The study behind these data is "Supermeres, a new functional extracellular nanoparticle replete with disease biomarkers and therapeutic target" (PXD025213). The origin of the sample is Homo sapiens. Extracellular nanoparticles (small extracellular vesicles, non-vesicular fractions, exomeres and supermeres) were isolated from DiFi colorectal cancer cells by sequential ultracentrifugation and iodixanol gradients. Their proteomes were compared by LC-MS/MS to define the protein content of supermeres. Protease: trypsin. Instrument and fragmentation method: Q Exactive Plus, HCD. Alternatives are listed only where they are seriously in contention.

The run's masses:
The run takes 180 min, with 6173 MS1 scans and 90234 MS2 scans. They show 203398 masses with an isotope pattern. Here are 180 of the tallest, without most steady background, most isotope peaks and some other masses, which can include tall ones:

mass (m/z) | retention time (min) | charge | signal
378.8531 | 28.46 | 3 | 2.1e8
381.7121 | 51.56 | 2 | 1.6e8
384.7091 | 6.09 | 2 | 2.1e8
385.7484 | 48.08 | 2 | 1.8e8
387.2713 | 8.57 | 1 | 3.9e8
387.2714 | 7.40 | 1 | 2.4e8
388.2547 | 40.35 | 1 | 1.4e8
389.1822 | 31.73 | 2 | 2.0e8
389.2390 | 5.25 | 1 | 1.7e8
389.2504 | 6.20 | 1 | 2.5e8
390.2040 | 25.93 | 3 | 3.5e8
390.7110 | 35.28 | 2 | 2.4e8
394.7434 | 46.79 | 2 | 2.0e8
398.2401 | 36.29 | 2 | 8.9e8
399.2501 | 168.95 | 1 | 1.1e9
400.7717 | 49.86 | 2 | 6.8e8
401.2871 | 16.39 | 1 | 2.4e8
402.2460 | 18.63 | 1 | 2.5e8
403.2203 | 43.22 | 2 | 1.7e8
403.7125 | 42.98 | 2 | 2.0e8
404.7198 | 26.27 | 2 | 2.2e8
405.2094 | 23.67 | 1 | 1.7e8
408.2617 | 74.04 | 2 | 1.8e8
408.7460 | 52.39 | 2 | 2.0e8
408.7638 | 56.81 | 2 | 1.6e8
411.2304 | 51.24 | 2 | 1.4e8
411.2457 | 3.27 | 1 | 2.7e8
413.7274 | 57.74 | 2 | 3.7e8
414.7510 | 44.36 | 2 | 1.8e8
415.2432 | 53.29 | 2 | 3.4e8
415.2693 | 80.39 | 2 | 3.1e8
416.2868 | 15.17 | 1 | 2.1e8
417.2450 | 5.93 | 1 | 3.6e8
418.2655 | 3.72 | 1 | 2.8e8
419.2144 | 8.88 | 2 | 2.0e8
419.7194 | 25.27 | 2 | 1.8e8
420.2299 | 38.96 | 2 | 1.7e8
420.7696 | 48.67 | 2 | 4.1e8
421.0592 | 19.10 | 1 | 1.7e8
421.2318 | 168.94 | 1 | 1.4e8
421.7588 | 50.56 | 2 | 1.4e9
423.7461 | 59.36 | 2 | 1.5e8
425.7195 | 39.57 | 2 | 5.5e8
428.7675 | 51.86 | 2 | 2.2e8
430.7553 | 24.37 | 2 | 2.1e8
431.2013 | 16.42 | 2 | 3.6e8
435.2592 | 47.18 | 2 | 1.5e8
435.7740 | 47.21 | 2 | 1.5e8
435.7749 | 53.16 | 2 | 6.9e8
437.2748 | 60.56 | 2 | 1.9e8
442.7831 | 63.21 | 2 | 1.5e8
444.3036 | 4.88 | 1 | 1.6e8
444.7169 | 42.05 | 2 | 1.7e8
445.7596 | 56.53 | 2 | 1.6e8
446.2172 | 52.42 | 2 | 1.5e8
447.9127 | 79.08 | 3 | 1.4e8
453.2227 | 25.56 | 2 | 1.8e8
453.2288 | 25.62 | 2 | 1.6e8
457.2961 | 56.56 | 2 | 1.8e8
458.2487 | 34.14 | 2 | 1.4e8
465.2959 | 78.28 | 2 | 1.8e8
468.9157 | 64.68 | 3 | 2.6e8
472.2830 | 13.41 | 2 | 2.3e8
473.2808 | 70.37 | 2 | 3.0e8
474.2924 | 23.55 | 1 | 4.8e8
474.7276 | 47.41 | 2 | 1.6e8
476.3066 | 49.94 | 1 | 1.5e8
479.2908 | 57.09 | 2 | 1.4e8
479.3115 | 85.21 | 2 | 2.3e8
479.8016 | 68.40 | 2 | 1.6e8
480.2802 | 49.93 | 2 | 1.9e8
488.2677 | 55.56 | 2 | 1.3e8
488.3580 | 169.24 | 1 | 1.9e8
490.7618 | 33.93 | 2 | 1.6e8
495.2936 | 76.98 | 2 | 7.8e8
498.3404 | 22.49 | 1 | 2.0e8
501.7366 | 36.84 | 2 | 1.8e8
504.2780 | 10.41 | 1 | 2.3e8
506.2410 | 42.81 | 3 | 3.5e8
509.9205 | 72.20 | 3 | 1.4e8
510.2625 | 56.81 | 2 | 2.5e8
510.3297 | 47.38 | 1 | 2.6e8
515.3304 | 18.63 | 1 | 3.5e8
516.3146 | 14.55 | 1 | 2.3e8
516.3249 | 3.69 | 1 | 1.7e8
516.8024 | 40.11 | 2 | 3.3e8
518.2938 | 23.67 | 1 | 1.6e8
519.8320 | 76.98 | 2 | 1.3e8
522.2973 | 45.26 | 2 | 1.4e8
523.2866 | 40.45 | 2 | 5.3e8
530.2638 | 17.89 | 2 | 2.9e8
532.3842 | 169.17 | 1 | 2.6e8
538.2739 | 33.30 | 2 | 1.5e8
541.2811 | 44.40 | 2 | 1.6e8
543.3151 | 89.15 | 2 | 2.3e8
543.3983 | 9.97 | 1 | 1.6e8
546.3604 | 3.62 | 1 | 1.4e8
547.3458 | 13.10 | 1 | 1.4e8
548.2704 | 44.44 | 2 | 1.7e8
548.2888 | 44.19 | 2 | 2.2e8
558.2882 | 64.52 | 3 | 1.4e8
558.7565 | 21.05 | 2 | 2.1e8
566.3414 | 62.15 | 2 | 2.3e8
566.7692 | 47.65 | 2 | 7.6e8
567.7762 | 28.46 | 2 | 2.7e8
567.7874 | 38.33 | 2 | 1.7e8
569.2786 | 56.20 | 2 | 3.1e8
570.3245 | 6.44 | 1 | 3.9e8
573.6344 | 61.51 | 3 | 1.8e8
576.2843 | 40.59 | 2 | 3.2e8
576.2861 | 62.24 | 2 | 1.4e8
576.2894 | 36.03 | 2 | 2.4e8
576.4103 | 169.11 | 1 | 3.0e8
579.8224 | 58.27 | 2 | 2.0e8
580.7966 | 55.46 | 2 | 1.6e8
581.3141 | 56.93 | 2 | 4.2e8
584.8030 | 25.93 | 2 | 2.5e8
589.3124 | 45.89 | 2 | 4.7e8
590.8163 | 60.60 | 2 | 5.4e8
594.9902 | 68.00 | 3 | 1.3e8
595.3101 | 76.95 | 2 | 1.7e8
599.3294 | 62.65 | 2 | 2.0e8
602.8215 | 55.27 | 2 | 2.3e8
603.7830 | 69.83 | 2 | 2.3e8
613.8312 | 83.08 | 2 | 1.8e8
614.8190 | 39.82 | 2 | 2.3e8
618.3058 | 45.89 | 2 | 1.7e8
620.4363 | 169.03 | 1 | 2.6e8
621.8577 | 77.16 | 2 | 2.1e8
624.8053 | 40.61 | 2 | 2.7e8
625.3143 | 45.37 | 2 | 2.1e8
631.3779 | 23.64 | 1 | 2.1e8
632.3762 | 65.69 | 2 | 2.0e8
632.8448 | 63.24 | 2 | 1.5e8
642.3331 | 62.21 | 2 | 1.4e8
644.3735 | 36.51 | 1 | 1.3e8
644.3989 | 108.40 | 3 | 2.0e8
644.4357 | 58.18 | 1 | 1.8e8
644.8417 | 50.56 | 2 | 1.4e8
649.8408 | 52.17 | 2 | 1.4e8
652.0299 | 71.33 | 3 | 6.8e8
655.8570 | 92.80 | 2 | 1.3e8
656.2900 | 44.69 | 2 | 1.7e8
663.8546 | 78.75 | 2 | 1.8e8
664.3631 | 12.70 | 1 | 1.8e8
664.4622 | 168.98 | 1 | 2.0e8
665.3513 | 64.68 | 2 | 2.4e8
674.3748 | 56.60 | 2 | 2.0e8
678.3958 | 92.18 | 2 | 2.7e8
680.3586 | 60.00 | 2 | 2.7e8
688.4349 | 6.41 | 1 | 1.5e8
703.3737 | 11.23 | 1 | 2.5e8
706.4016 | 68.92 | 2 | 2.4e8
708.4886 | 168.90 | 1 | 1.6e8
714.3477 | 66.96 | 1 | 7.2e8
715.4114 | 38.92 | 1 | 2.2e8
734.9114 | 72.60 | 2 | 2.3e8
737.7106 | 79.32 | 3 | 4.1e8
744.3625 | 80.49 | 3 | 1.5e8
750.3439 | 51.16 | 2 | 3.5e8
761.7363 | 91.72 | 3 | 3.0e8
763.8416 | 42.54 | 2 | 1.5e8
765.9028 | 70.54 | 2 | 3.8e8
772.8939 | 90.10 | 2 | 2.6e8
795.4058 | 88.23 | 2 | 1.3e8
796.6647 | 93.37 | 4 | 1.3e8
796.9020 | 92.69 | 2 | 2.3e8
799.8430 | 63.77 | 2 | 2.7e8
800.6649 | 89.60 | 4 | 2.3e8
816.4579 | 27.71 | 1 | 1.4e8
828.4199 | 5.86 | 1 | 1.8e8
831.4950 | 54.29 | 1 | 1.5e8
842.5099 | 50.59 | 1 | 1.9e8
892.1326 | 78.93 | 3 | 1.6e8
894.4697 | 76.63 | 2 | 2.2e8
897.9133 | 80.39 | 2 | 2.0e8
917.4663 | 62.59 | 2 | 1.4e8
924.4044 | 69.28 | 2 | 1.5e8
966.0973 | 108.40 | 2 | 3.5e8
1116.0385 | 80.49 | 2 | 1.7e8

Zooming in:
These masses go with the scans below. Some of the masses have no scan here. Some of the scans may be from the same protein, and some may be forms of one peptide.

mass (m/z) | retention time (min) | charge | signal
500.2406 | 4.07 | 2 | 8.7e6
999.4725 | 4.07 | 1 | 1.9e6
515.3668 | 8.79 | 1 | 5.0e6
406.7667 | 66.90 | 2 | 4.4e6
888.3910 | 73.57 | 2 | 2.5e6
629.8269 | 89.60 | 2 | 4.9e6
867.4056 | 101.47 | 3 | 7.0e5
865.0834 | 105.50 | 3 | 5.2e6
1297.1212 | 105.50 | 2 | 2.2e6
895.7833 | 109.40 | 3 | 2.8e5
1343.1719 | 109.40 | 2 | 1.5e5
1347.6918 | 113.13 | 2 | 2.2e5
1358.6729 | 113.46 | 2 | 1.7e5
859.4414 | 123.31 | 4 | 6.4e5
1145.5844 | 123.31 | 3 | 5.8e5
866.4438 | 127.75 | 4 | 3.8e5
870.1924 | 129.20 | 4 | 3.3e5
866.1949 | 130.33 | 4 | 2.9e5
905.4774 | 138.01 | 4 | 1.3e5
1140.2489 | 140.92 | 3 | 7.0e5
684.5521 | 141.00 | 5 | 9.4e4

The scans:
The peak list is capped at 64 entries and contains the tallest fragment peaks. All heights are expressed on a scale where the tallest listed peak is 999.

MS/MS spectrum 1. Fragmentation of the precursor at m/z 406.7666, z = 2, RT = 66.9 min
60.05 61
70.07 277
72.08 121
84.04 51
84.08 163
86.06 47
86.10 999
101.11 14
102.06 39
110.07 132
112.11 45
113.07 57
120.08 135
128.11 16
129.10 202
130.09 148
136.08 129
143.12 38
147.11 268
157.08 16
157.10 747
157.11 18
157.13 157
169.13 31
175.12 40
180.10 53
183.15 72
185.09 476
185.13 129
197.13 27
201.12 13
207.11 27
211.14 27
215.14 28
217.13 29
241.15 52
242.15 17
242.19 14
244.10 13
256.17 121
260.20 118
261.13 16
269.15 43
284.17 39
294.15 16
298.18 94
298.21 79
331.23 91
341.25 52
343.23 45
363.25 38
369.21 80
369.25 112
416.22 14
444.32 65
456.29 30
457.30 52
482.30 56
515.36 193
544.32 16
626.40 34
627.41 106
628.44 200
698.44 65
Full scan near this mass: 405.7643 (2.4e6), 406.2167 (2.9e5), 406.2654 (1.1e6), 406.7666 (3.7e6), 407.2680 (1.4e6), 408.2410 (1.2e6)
Assignments: 86.10 [immonium L/I], 157.10 [a2], 185.09 [b2], 147.11 [y1], 129.10 [y1-H2O], 628.44 [y6], 515.36 [y5], 84.08 [immonium K-NH3], 157.13 [internal AL-CO], 130.09 [y1-NH3], 185.13 [internal AL], 256.17 [internal ALA], 260.20 [y2], 298.18 [b3], 331.23 [y3], 369.21 [b4], 298.21 [internal LAL], 444.32 [y4], 60.05 [immonium S], 482.30 [b5], 86.06 [a1], 101.11 [immonium K], 242.19 [y2-H2O]
Putative peptide: (+26.02)-SALALAIK [0.80]

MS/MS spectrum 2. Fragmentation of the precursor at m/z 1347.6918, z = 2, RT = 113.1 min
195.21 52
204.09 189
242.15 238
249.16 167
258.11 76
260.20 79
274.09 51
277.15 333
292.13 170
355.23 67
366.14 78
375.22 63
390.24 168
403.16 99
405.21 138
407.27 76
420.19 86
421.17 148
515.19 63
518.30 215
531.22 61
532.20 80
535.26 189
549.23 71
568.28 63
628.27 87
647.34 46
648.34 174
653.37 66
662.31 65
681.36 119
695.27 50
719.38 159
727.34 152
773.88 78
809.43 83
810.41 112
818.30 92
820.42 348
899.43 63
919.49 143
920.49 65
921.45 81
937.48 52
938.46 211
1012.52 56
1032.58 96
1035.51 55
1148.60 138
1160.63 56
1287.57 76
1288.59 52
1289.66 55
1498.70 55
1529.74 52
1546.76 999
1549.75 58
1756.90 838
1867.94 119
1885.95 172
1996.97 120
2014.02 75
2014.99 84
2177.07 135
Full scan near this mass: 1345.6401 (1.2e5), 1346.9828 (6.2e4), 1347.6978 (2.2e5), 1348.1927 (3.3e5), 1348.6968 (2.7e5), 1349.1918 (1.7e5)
Assignments: 1546.76 [y13], 1756.90 [y15], 820.42 [y7], 277.15 [b2], 242.15 [internal LQ], 518.30 [b4], 938.46 [b7], 535.26 [y4], 648.34 [y5], 1885.95 [y16], 292.13 [internal QY], 390.24 [b3], 249.16 [a2], 719.38 [y6], 727.34 [internal PC(+57.02)EQLV], 421.17 [internal YQE], 919.49 [y8], 1148.60 [b9], 405.21 [internal LQY], 2177.07 [y18], 1996.97 [y17-NH3], 1867.94 [y16-H2O], 681.36 [b5], 403.16 [internal YQE-H2O], 1032.58 [y9], 628.27 [internal PC(+57.02)EQL], 420.19 [internal QYQ], 260.20 [y2], 773.88 [y13²⁺], 258.11 [internal QE], 2014.02 [y17], 549.23 [internal QYQE], 355.23 [internal LLQ], 653.37 [a5], 515.19 [internal PC(+57.02)EQ], 375.22 [y3], 531.22 [internal C(+57.02)EQL], 1160.63 [y10], 1035.51 [b8], 1529.74 [y13-NH3]
Putative peptide: YLLQYQEPIPC(+57.02)EQLVTALC(+57.02)DIK [0.99]

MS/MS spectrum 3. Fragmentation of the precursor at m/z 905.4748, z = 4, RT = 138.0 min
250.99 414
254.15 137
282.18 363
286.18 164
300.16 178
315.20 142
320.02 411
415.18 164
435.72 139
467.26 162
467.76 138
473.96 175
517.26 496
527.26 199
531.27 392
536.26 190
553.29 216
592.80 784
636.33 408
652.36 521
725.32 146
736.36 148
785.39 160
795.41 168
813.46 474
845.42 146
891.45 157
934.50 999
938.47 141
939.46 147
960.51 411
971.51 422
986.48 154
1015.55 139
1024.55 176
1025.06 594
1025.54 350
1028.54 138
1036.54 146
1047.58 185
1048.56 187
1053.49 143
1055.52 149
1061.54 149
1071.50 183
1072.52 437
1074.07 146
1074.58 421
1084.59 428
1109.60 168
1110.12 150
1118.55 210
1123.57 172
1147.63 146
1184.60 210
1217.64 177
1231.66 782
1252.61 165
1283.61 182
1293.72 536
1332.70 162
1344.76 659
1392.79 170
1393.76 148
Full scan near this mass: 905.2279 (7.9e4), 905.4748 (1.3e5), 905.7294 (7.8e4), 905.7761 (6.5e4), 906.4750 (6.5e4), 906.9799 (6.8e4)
Assignments: 934.50 [y7], 1025.06 [y17²⁺ M+1], 1293.72 [y10], 652.36 [b6], 1074.58 [y18²⁺ M+1], 960.51 [y16²⁺], 553.29 [b5], 1184.60 [b11], 536.26 [b5-NH3], 1047.58 [y8], 1071.50 [b10], 300.16 [internal EAV], 1217.64 [y21²⁺], 1024.55 [y17²⁺], 1392.79 [y11], 1109.60 [y19²⁺], 415.18 [internal DADL], 939.46 [b9-H2O], 1074.07 [y18²⁺], 1053.49 [b10-H2O], 1015.55 [y17-H2O²⁺], 467.76 [y7²⁺]
Putative peptide: LPENVVAM(+15.99)SNLSEAVQDADLLVFVIPHQFIHR at M+1 [0.85]

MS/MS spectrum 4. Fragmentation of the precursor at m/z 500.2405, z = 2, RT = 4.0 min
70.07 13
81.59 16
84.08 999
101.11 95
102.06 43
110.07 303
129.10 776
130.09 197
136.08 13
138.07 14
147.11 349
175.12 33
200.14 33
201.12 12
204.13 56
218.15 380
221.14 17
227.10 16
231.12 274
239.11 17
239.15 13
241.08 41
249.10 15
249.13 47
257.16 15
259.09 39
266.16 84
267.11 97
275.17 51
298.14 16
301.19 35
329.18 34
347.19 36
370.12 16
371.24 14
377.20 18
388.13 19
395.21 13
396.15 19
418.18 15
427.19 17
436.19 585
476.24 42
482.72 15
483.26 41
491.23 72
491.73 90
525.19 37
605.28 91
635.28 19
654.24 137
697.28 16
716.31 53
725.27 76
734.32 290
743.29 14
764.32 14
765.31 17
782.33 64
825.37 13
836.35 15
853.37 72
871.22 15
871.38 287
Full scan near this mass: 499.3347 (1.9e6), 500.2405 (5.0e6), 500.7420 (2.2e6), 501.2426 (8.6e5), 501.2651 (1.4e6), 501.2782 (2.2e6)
Assignments: 84.08 [immonium K-NH3], 129.10 [y1-H2O], 436.19 [y7²⁺], 218.15 [y2], 147.11 [y1], 110.07 [immonium H], 734.32 [y6], 871.38 [y7], 130.09 [y1-NH3], 267.11 [internal HE], 101.11 [a1], 605.28 [y5], 491.73 [prec-NH3²⁺], 266.16 [b2], 853.37 [b7], 491.23 [prec-H2O²⁺], 782.33 [b6], 716.31 [y6-H2O], 249.13 [b2-NH3], 102.06 [immonium E], 476.24 [y4], 241.08 [internal EE-H2O], 259.09 [internal EE], 525.19 [internal HEEE], 347.19 [y3], 329.18 [y3-H2O], 200.14 [y2-H2O], 388.13 [internal EEE], 396.15 [internal HEE], 635.28 [b5-H2O], 377.20 [b3-H2O], 239.11 [internal HE-CO], 765.31 [b6-NH3], 427.19 [b7²⁺], 370.12 [internal EEE-H2O], 418.18 [b7-H2O²⁺], 249.10 [internal HE-H2O], 764.32 [b6-H2O], 825.37 [a7], 395.21 [b3], 201.12 [y2-NH3]
Putative peptide: KHEEEEAK [0.99]

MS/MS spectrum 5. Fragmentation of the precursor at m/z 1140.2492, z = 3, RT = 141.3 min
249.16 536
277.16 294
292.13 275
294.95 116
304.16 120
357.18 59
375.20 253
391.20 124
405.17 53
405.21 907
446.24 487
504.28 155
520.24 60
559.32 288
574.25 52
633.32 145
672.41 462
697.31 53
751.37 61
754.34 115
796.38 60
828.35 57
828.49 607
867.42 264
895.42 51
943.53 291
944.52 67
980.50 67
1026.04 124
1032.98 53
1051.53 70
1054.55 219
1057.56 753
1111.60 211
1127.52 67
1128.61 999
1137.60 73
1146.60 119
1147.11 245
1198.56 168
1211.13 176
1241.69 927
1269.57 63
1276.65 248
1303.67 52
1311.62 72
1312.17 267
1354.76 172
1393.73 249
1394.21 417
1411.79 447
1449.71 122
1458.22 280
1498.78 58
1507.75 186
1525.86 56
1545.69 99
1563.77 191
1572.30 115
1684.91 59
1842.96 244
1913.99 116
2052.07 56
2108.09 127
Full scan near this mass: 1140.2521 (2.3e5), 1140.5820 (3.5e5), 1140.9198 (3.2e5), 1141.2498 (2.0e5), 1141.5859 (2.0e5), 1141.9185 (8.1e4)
Assignments: 1128.61 [y11], 1241.69 [y12], 405.21 [b3], 1057.56 [y10], 828.49 [y8], 249.16 [a2], 446.24 [y4], 672.41 [y6], 1411.79 [y14], 277.16 [b2], 943.53 [y9], 559.32 [y5], 1458.22 [y28²⁺], 292.13 [internal YQ], 1312.17 [y26²⁺], 867.42 [b7], 375.20 [y3], 1393.73 [y27²⁺], 1276.65 [y25²⁺], 1842.96 [y18], 1054.55 [y21²⁺], 1507.75 [y29²⁺], 1211.13 [y24²⁺], 1354.76 [y13], 1198.56 [b10], 504.28 [b4], 633.32 [b5], 2108.09 [y21], 391.20 [internal YQV], 1026.04 [y20²⁺], 1449.71 [y28-NH3²⁺], 304.16 [y2], 1146.60 [y23²⁺], 1913.99 [y19], 1137.60 [y23-H2O²⁺], 1311.62 [b11], 1127.52 [b9], 520.24 [internal YQVE], 796.38 [b6], 1684.91 [y16], 357.18 [internal QVE], 1498.78 [y29-H2O²⁺], 1032.98 [b19²⁺], 1303.67 [y26-NH3²⁺]
Putative peptide: LYQVEYAMEAIGHAGTC(+57.02)LGILANDGVLLAAER [0.99]

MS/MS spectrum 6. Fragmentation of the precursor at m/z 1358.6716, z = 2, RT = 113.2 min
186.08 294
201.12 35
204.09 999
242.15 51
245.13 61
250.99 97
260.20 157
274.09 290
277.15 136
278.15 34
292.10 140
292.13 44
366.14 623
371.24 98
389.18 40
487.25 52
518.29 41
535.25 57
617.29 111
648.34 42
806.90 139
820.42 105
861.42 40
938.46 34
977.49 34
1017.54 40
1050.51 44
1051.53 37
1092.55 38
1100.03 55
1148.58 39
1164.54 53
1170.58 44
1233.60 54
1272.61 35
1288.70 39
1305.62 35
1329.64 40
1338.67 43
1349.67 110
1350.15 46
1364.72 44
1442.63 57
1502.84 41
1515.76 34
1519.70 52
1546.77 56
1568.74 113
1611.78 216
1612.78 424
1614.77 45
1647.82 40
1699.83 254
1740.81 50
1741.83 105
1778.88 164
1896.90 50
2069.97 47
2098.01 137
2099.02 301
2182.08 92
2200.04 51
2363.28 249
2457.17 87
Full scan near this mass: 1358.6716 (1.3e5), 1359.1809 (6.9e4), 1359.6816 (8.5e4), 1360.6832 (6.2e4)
Assignments: 1778.88 [y15], 260.20 [y2], 277.15 [b2], 1568.74 [y13], 1349.67 [prec-H2O²⁺], 820.42 [y7], 2182.08 [b18], 2457.17 [b20], 535.25 [y4], 1100.03 [y18²⁺], 1896.90 [b15], 1350.15 [prec-NH3²⁺], 648.34 [y5], 518.29 [b4], 1148.58 [b9], 938.46 [b7]
Putative peptide: YLLQYQEPIPC(+57.02)EQLVTALC(+57.02)DIK, carrying a sodium ion in place of a proton (+21.982 Da) at an undetermined site [0.40]

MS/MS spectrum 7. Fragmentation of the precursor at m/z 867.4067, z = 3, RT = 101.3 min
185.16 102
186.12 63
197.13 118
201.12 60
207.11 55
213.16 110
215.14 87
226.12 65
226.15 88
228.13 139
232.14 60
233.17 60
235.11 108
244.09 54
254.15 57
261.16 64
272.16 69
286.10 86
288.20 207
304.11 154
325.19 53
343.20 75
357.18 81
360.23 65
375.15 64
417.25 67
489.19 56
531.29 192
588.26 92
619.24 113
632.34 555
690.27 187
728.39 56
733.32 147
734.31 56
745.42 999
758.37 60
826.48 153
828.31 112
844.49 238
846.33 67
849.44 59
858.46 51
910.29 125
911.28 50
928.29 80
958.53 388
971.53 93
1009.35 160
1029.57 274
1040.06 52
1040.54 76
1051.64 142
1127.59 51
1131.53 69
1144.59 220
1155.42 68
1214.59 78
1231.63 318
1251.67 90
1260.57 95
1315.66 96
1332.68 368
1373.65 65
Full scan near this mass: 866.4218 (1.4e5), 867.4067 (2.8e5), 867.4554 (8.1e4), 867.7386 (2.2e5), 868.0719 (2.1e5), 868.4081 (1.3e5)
Assignments: 745.42 [y6], 632.34 [y5], 958.53 [y8], 1332.68 [y12], 1231.63 [y11], 1029.57 [y9], 844.49 [y7], 1144.59 [y10], 288.20 [y2], 531.29 [y4], 690.27 [b6], 1009.35 [b9-H2O], 304.11 [internal TSD], 826.48 [y7-H2O], 228.13 [b2], 910.29 [b8-H2O], 197.13 [internal IT-H2O], 619.24 [b5], 213.16 [internal VL], 185.16 [internal VL-CO], 1315.66 [y12-NH3], 215.14 [internal IT], 286.10 [internal TSD-H2O], 357.18 [b3], 928.29 [b8], 1214.59 [y11-NH3], 343.20 [internal AGIT], 1155.42 [b11], 417.25 [y3], 375.15 [internal TSDA], 728.39 [y6-NH3], 244.09 [internal NE], 1127.59 [y10-NH3], 911.28 [b8-NH3]
Putative peptide: LNEDM(+15.99)AC(+47.98)SVAGITSDANVLTNELR [0.85]

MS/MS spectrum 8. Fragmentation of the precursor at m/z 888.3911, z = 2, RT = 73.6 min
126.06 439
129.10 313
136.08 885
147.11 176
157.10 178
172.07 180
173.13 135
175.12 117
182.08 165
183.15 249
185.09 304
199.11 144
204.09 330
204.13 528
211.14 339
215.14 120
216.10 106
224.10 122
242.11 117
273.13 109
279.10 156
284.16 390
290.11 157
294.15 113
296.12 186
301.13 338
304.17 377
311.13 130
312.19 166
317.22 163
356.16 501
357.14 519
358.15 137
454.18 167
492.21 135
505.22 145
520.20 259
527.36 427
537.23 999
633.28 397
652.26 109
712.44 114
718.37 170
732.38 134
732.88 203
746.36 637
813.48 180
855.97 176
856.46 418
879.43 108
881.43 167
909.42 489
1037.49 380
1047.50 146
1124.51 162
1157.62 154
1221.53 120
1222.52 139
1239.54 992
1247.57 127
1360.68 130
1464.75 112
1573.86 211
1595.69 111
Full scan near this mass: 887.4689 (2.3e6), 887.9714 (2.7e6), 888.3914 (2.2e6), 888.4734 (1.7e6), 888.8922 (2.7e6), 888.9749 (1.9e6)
Assignments: 537.23 [y5], 1239.54 [b10], 136.08 [immonium Y], 746.36 [b6], 357.14 [internal DPSG], 356.16 [internal PSGN], 909.42 [b7], 633.28 [b5], 1037.49 [b8], 301.13 [b2], 185.09 [internal PS], 520.20 [y5-NH3], 296.12 [y2], 172.07 [internal GN], 157.10 [internal PS-CO], 718.37 [a6], 881.43 [a7], 182.08 [y1], 1124.51 [b9], 279.10 [y2-NH3], 505.22 [b4], 1222.52 [b10-NH3], 358.15 [b3], 224.10 [internal PSG-H2O], 1221.53 [b10-H2O], 242.11 [internal PSG], 652.26 [y6], 273.13 [a2], 216.10 [internal QS]
Putative peptide: HYGFQLYQSDPSGNY [0.99]

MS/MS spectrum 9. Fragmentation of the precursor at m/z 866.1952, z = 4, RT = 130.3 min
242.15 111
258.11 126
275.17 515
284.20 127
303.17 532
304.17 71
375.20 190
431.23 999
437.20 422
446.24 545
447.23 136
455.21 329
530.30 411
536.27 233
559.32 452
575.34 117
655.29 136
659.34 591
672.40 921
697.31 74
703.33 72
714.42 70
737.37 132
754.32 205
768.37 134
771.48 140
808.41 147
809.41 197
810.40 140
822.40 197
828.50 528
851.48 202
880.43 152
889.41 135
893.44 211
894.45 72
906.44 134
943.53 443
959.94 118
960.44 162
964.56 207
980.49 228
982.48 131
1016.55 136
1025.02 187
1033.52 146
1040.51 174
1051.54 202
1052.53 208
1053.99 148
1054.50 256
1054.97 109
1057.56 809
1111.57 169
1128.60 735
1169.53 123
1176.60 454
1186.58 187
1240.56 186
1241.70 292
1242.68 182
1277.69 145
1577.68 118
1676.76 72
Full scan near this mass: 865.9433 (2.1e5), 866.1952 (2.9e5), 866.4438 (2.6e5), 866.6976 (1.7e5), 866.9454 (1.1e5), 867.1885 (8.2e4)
Assignments: nothing assigned
Putative peptide: unidentified

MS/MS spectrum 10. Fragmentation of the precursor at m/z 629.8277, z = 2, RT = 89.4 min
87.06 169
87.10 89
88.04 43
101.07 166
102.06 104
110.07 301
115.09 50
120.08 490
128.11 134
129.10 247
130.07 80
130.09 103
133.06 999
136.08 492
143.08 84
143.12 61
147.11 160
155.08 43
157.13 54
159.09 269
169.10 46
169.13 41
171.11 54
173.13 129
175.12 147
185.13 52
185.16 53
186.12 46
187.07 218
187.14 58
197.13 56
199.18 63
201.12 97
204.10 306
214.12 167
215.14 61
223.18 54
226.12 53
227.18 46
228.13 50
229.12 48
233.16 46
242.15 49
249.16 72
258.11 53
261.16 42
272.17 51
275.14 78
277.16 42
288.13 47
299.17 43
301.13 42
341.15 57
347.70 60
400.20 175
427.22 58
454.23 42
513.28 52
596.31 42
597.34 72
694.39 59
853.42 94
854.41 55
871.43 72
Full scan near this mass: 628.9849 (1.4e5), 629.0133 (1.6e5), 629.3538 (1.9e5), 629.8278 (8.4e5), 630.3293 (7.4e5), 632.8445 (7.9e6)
Assignments: nothing assigned
Putative peptide: no confident match

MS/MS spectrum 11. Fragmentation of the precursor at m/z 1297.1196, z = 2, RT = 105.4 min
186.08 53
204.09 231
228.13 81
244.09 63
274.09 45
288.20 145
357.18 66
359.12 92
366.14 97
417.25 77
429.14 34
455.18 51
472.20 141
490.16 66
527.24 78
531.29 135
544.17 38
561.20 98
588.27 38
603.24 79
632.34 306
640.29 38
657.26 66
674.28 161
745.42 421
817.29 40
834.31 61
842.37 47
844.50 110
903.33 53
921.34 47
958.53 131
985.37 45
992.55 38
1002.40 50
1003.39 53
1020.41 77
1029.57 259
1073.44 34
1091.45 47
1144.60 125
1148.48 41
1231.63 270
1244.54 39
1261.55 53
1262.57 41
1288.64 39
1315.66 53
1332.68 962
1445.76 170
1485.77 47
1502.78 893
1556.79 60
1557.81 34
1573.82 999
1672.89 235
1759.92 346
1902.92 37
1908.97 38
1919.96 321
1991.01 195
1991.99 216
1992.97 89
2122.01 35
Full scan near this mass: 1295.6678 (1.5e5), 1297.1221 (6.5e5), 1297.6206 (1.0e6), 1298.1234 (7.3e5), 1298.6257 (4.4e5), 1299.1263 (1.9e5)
Compared with scan 7, this peptide measures about 6.97 Da lighter. Shared peaks include scan 7's y5, y6, y7, y8, y9, y10, y11 and y12. Shifted by that mass: scan 7's b8 to 921.34.
Assignments: 1573.82 [y15], 1332.68 [y12], 1502.78 [y14], 745.42 [y6], 1759.92 [y17], 1919.96 [y18], 632.34 [y5], 1231.63 [y11], 1029.57 [y9], 1672.89 [y16], 1445.76 [y13], 674.28 [b6], 288.20 [y2], 472.20 [b4], 531.29 [y4], 958.53 [y8], 1144.60 [y10], 844.50 [y7], 359.12 [internal NED], 228.13 [b2], 603.24 [b5], 417.25 [y3], 1020.41 [b9], 357.18 [b3], 490.16 [internal NEDM], 657.26 [b6-NH3], 244.09 [internal NE], 834.31 [b7], 1556.79 [y15-NH3], 1261.55 [b12], 903.33 [b8-H2O], 1315.66 [y12-NH3], 1003.39 [b9-NH3], 455.18 [b4-NH3], 1002.40 [b9-H2O], 1091.45 [b10], 921.34 [b8], 1485.77 [y14-NH3], 1148.48 [b11], 817.29 [b7-NH3], 1244.54 [b12-NH3], 1902.92 [y18-NH3], 2122.01 [y20], 1073.44 [b10-H2O]
Putative peptide: LNEDMAC(+57.02)SVAGITSDANVLTNELR [0.99]

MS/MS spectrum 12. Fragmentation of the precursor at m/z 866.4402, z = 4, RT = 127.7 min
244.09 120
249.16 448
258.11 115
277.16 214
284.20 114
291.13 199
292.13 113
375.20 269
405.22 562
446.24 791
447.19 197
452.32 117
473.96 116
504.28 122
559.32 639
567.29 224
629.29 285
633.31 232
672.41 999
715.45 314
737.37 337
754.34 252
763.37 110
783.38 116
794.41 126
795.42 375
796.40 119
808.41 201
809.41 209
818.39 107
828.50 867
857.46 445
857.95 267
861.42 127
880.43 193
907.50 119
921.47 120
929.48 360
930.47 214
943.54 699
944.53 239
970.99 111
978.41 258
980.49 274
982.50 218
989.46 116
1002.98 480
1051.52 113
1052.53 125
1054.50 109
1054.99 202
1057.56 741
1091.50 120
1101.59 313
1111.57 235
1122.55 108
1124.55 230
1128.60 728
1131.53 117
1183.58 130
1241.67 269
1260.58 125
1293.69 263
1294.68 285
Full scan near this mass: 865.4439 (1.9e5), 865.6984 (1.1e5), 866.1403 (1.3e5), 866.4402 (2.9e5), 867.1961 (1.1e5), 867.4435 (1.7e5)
Assignments: 672.41 [y6], 828.50 [y8], 446.24 [y4], 1057.56 [y10], 1128.60 [y11], 559.32 [y5], 405.22 [b3], 249.16 [a2], 1241.67 [y12], 375.20 [y3], 1111.57 [y11-NH3], 633.31 [b5], 277.16 [b2], 1054.99 [b19²⁺], 1260.58 [b23²⁺], 504.28 [b4], 796.40 [b6], 258.11 [internal AGT(+27.99)], 284.20 [internal LGI], 292.13 [internal YQ]
Putative peptide: LYQVEYAM(+15.99)EAIGHAGT(+27.99)C(+57.02)LGILANDGVLLAAER [0.30]

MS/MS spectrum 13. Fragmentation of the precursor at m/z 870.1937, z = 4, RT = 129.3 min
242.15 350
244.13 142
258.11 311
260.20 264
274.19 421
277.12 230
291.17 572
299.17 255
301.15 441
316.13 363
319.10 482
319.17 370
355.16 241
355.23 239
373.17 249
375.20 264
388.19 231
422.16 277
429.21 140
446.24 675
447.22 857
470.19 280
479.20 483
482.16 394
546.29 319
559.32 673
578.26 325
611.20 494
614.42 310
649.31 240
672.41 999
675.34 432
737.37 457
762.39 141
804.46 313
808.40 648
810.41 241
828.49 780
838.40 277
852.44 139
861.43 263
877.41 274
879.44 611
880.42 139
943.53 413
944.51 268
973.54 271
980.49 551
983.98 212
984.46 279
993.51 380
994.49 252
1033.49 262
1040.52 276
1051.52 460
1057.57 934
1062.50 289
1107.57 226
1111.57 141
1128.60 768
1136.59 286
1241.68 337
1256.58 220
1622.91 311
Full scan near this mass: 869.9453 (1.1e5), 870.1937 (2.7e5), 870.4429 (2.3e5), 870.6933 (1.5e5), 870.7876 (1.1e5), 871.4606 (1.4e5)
Assignments: nothing assigned
Putative peptide: none found

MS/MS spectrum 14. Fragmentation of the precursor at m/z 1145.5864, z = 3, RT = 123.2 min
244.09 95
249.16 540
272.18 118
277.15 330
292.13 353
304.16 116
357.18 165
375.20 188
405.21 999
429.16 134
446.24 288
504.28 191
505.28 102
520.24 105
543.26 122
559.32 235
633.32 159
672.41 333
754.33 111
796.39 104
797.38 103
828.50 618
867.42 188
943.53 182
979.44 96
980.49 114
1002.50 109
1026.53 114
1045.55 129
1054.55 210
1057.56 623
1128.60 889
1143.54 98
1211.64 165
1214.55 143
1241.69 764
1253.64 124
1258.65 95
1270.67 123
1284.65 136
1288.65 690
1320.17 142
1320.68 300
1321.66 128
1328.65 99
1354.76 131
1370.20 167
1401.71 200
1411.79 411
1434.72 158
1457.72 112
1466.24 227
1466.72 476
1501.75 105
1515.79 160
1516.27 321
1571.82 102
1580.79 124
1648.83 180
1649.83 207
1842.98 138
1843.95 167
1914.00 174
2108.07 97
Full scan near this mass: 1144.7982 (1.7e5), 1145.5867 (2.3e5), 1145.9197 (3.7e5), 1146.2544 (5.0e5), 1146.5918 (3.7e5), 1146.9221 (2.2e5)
Relative to scan 5, the neutral mass is about 16.01 Da heavier. The peaks in common include that scan's y11, y12, y13, y14, y18, y19, y21 and y21²⁺. Shifted by that mass, divided by the ion's charge: scan 5's b10 to 1214.55, y25²⁺ to 1284.65, y26²⁺ to 1320.17, y27²⁺ to 1401.71, y28²⁺ to 1466.24.
Assignments: 405.21 [b3], 1128.60 [y11], 1241.69 [y12], 1057.56 [y10], 828.50 [y8], 249.16 [a2], 1411.79 [y14], 292.13 [internal YQ], 672.41 [y6], 277.15 [b2], 1320.68 [y26²⁺ M+1], 446.24 [y4], 559.32 [y5], 1466.24 [y28²⁺], 1054.55 [y21²⁺], 1401.71 [y27²⁺], 504.28 [b4], 867.42 [b7], 375.20 [y3], 943.53 [y9], 1914.00 [y19], 357.18 [internal QVE], 633.32 [b5], 1214.55 [b10], 1320.17 [y26²⁺], 1842.98 [y18], 1284.65 [y25²⁺], 1354.76 [y13], 1045.55 [y21-H2O²⁺], 304.16 [y2], 1457.72 [y28-NH3²⁺], 520.24 [internal YQVE], 796.39 [b6], 2108.07 [y21]
Putative peptide: LYQVEYAM(+15.99)EAIGHAGTC(+57.02)LGILANDGVLLAAER [0.99]

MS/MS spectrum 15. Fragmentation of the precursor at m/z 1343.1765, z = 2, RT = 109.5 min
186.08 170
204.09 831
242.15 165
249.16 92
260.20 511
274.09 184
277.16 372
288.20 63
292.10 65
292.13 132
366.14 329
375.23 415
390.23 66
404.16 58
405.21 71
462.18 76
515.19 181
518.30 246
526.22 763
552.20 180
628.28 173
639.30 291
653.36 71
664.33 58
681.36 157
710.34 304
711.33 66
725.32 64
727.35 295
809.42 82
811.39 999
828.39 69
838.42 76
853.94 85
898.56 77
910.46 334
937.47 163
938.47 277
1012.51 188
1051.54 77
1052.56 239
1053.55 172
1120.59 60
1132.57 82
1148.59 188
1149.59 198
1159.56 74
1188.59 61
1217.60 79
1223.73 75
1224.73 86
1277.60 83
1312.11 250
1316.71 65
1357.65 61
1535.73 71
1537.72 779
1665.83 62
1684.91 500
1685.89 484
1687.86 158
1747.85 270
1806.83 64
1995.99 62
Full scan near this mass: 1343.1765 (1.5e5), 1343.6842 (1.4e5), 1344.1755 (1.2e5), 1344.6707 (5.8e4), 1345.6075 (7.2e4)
Relative to scan 2, the neutral mass is about 9.03 Da lighter. Recurring here: scan 2's b2, b3, b4, b5, b7, b9, y2 and y3. Shifted by that mass: that scan's y4 to 526.22, y5 to 639.30, y6 to 710.34, y7 to 811.39, y8 to 910.46.
Assignments: 811.39 [y7], 1537.72 [y13], 526.22 [y4], 260.20 [y2], 375.23 [y3], 277.16 [b2], 910.46 [y8], 710.34 [y6], 727.35 [internal PC(+57.02)EQLV], 639.30 [y5], 938.47 [b7], 1747.85 [y15], 518.30 [b4], 1149.59 [b9 M+1], 1148.59 [b9], 515.19 [internal PC(+57.02)EQ], 628.28 [internal PC(+57.02)EQL], 242.15 [internal LQ], 681.36 [b5], 292.13 [internal QY], 249.16 [a2], 809.42 [b6], 405.21 [internal LQY], 653.36 [a5], 390.23 [b3], 725.32 [internal PIPC(+57.02)EQ], 664.33 [b5-NH3]
Putative peptide: YLLQYQEPIPC(+57.02)EQLVTALC(+47.98)DIK [0.90]

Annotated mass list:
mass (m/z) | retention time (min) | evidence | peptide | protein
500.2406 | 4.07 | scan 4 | KHEEEEAK | PSMA4
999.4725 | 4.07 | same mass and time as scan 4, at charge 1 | KHEEEEAK | PSMA4
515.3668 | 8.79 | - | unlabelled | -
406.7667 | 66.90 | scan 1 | (+26.02)-SALALAIK (uncertain) | PSMA4, if the peptide is right
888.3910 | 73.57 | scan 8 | HYGFQLYQSDPSGNY | PSMA4
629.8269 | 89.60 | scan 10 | unlabelled | -
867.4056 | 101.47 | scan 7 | LNEDM(+15.99)AC(+47.98)SVAGITSDANVLTNELR | PSMA4
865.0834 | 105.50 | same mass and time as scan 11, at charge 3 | LNEDMAC(+57.02)SVAGITSDANVLTNELR | PSMA4
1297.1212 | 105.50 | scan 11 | LNEDMAC(+57.02)SVAGITSDANVLTNELR | PSMA4
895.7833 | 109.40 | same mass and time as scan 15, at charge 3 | YLLQYQEPIPC(+57.02)EQLVTALC(+47.98)DIK | PSMA4
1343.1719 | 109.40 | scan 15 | YLLQYQEPIPC(+57.02)EQLVTALC(+47.98)DIK | PSMA4
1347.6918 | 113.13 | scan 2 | YLLQYQEPIPC(+57.02)EQLVTALC(+57.02)DIK | PSMA4
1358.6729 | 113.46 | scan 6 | YLLQYQEPIPC(+57.02)EQLVTALC(+57.02)DIK with a sodium ion in place of a proton (+21.982 Da); the site is not settled (only a guess) | PSMA4, if the peptide is right
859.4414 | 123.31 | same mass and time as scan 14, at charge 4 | LYQVEYAM(+15.99)EAIGHAGTC(+57.02)LGILANDGVLLAAER | PSMA4
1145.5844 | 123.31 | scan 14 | LYQVEYAM(+15.99)EAIGHAGTC(+57.02)LGILANDGVLLAAER | PSMA4
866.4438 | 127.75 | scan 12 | LYQVEYAM(+15.99)EAIGHAGT(+27.99)C(+57.02)LGILANDGVLLAAER (only a guess) | PSMA4, if the peptide is right
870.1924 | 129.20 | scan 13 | unlabelled | -
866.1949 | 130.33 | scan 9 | unlabelled | -
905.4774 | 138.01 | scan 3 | LPENVVAM(+15.99)SNLSEAVQDADLLVFVIPHQFIHR at M+1 | GPD1L
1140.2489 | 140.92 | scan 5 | LYQVEYAMEAIGHAGTC(+57.02)LGILANDGVLLAAER | PSMA4
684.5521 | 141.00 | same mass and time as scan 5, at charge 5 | LYQVEYAMEAIGHAGTC(+57.02)LGILANDGVLLAAER | PSMA4

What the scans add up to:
- Scans 2, 4, 5, 7, 8, 11, 14 and 15: 5 peptides of Proteasome subunit alpha type-4 (PSMA4, P25789). These scans cover residues 18-49, 68-91, 97-118, 142-156 and 239-246 of its 261 residues. Scans 1, 6 and 12 may belong here too.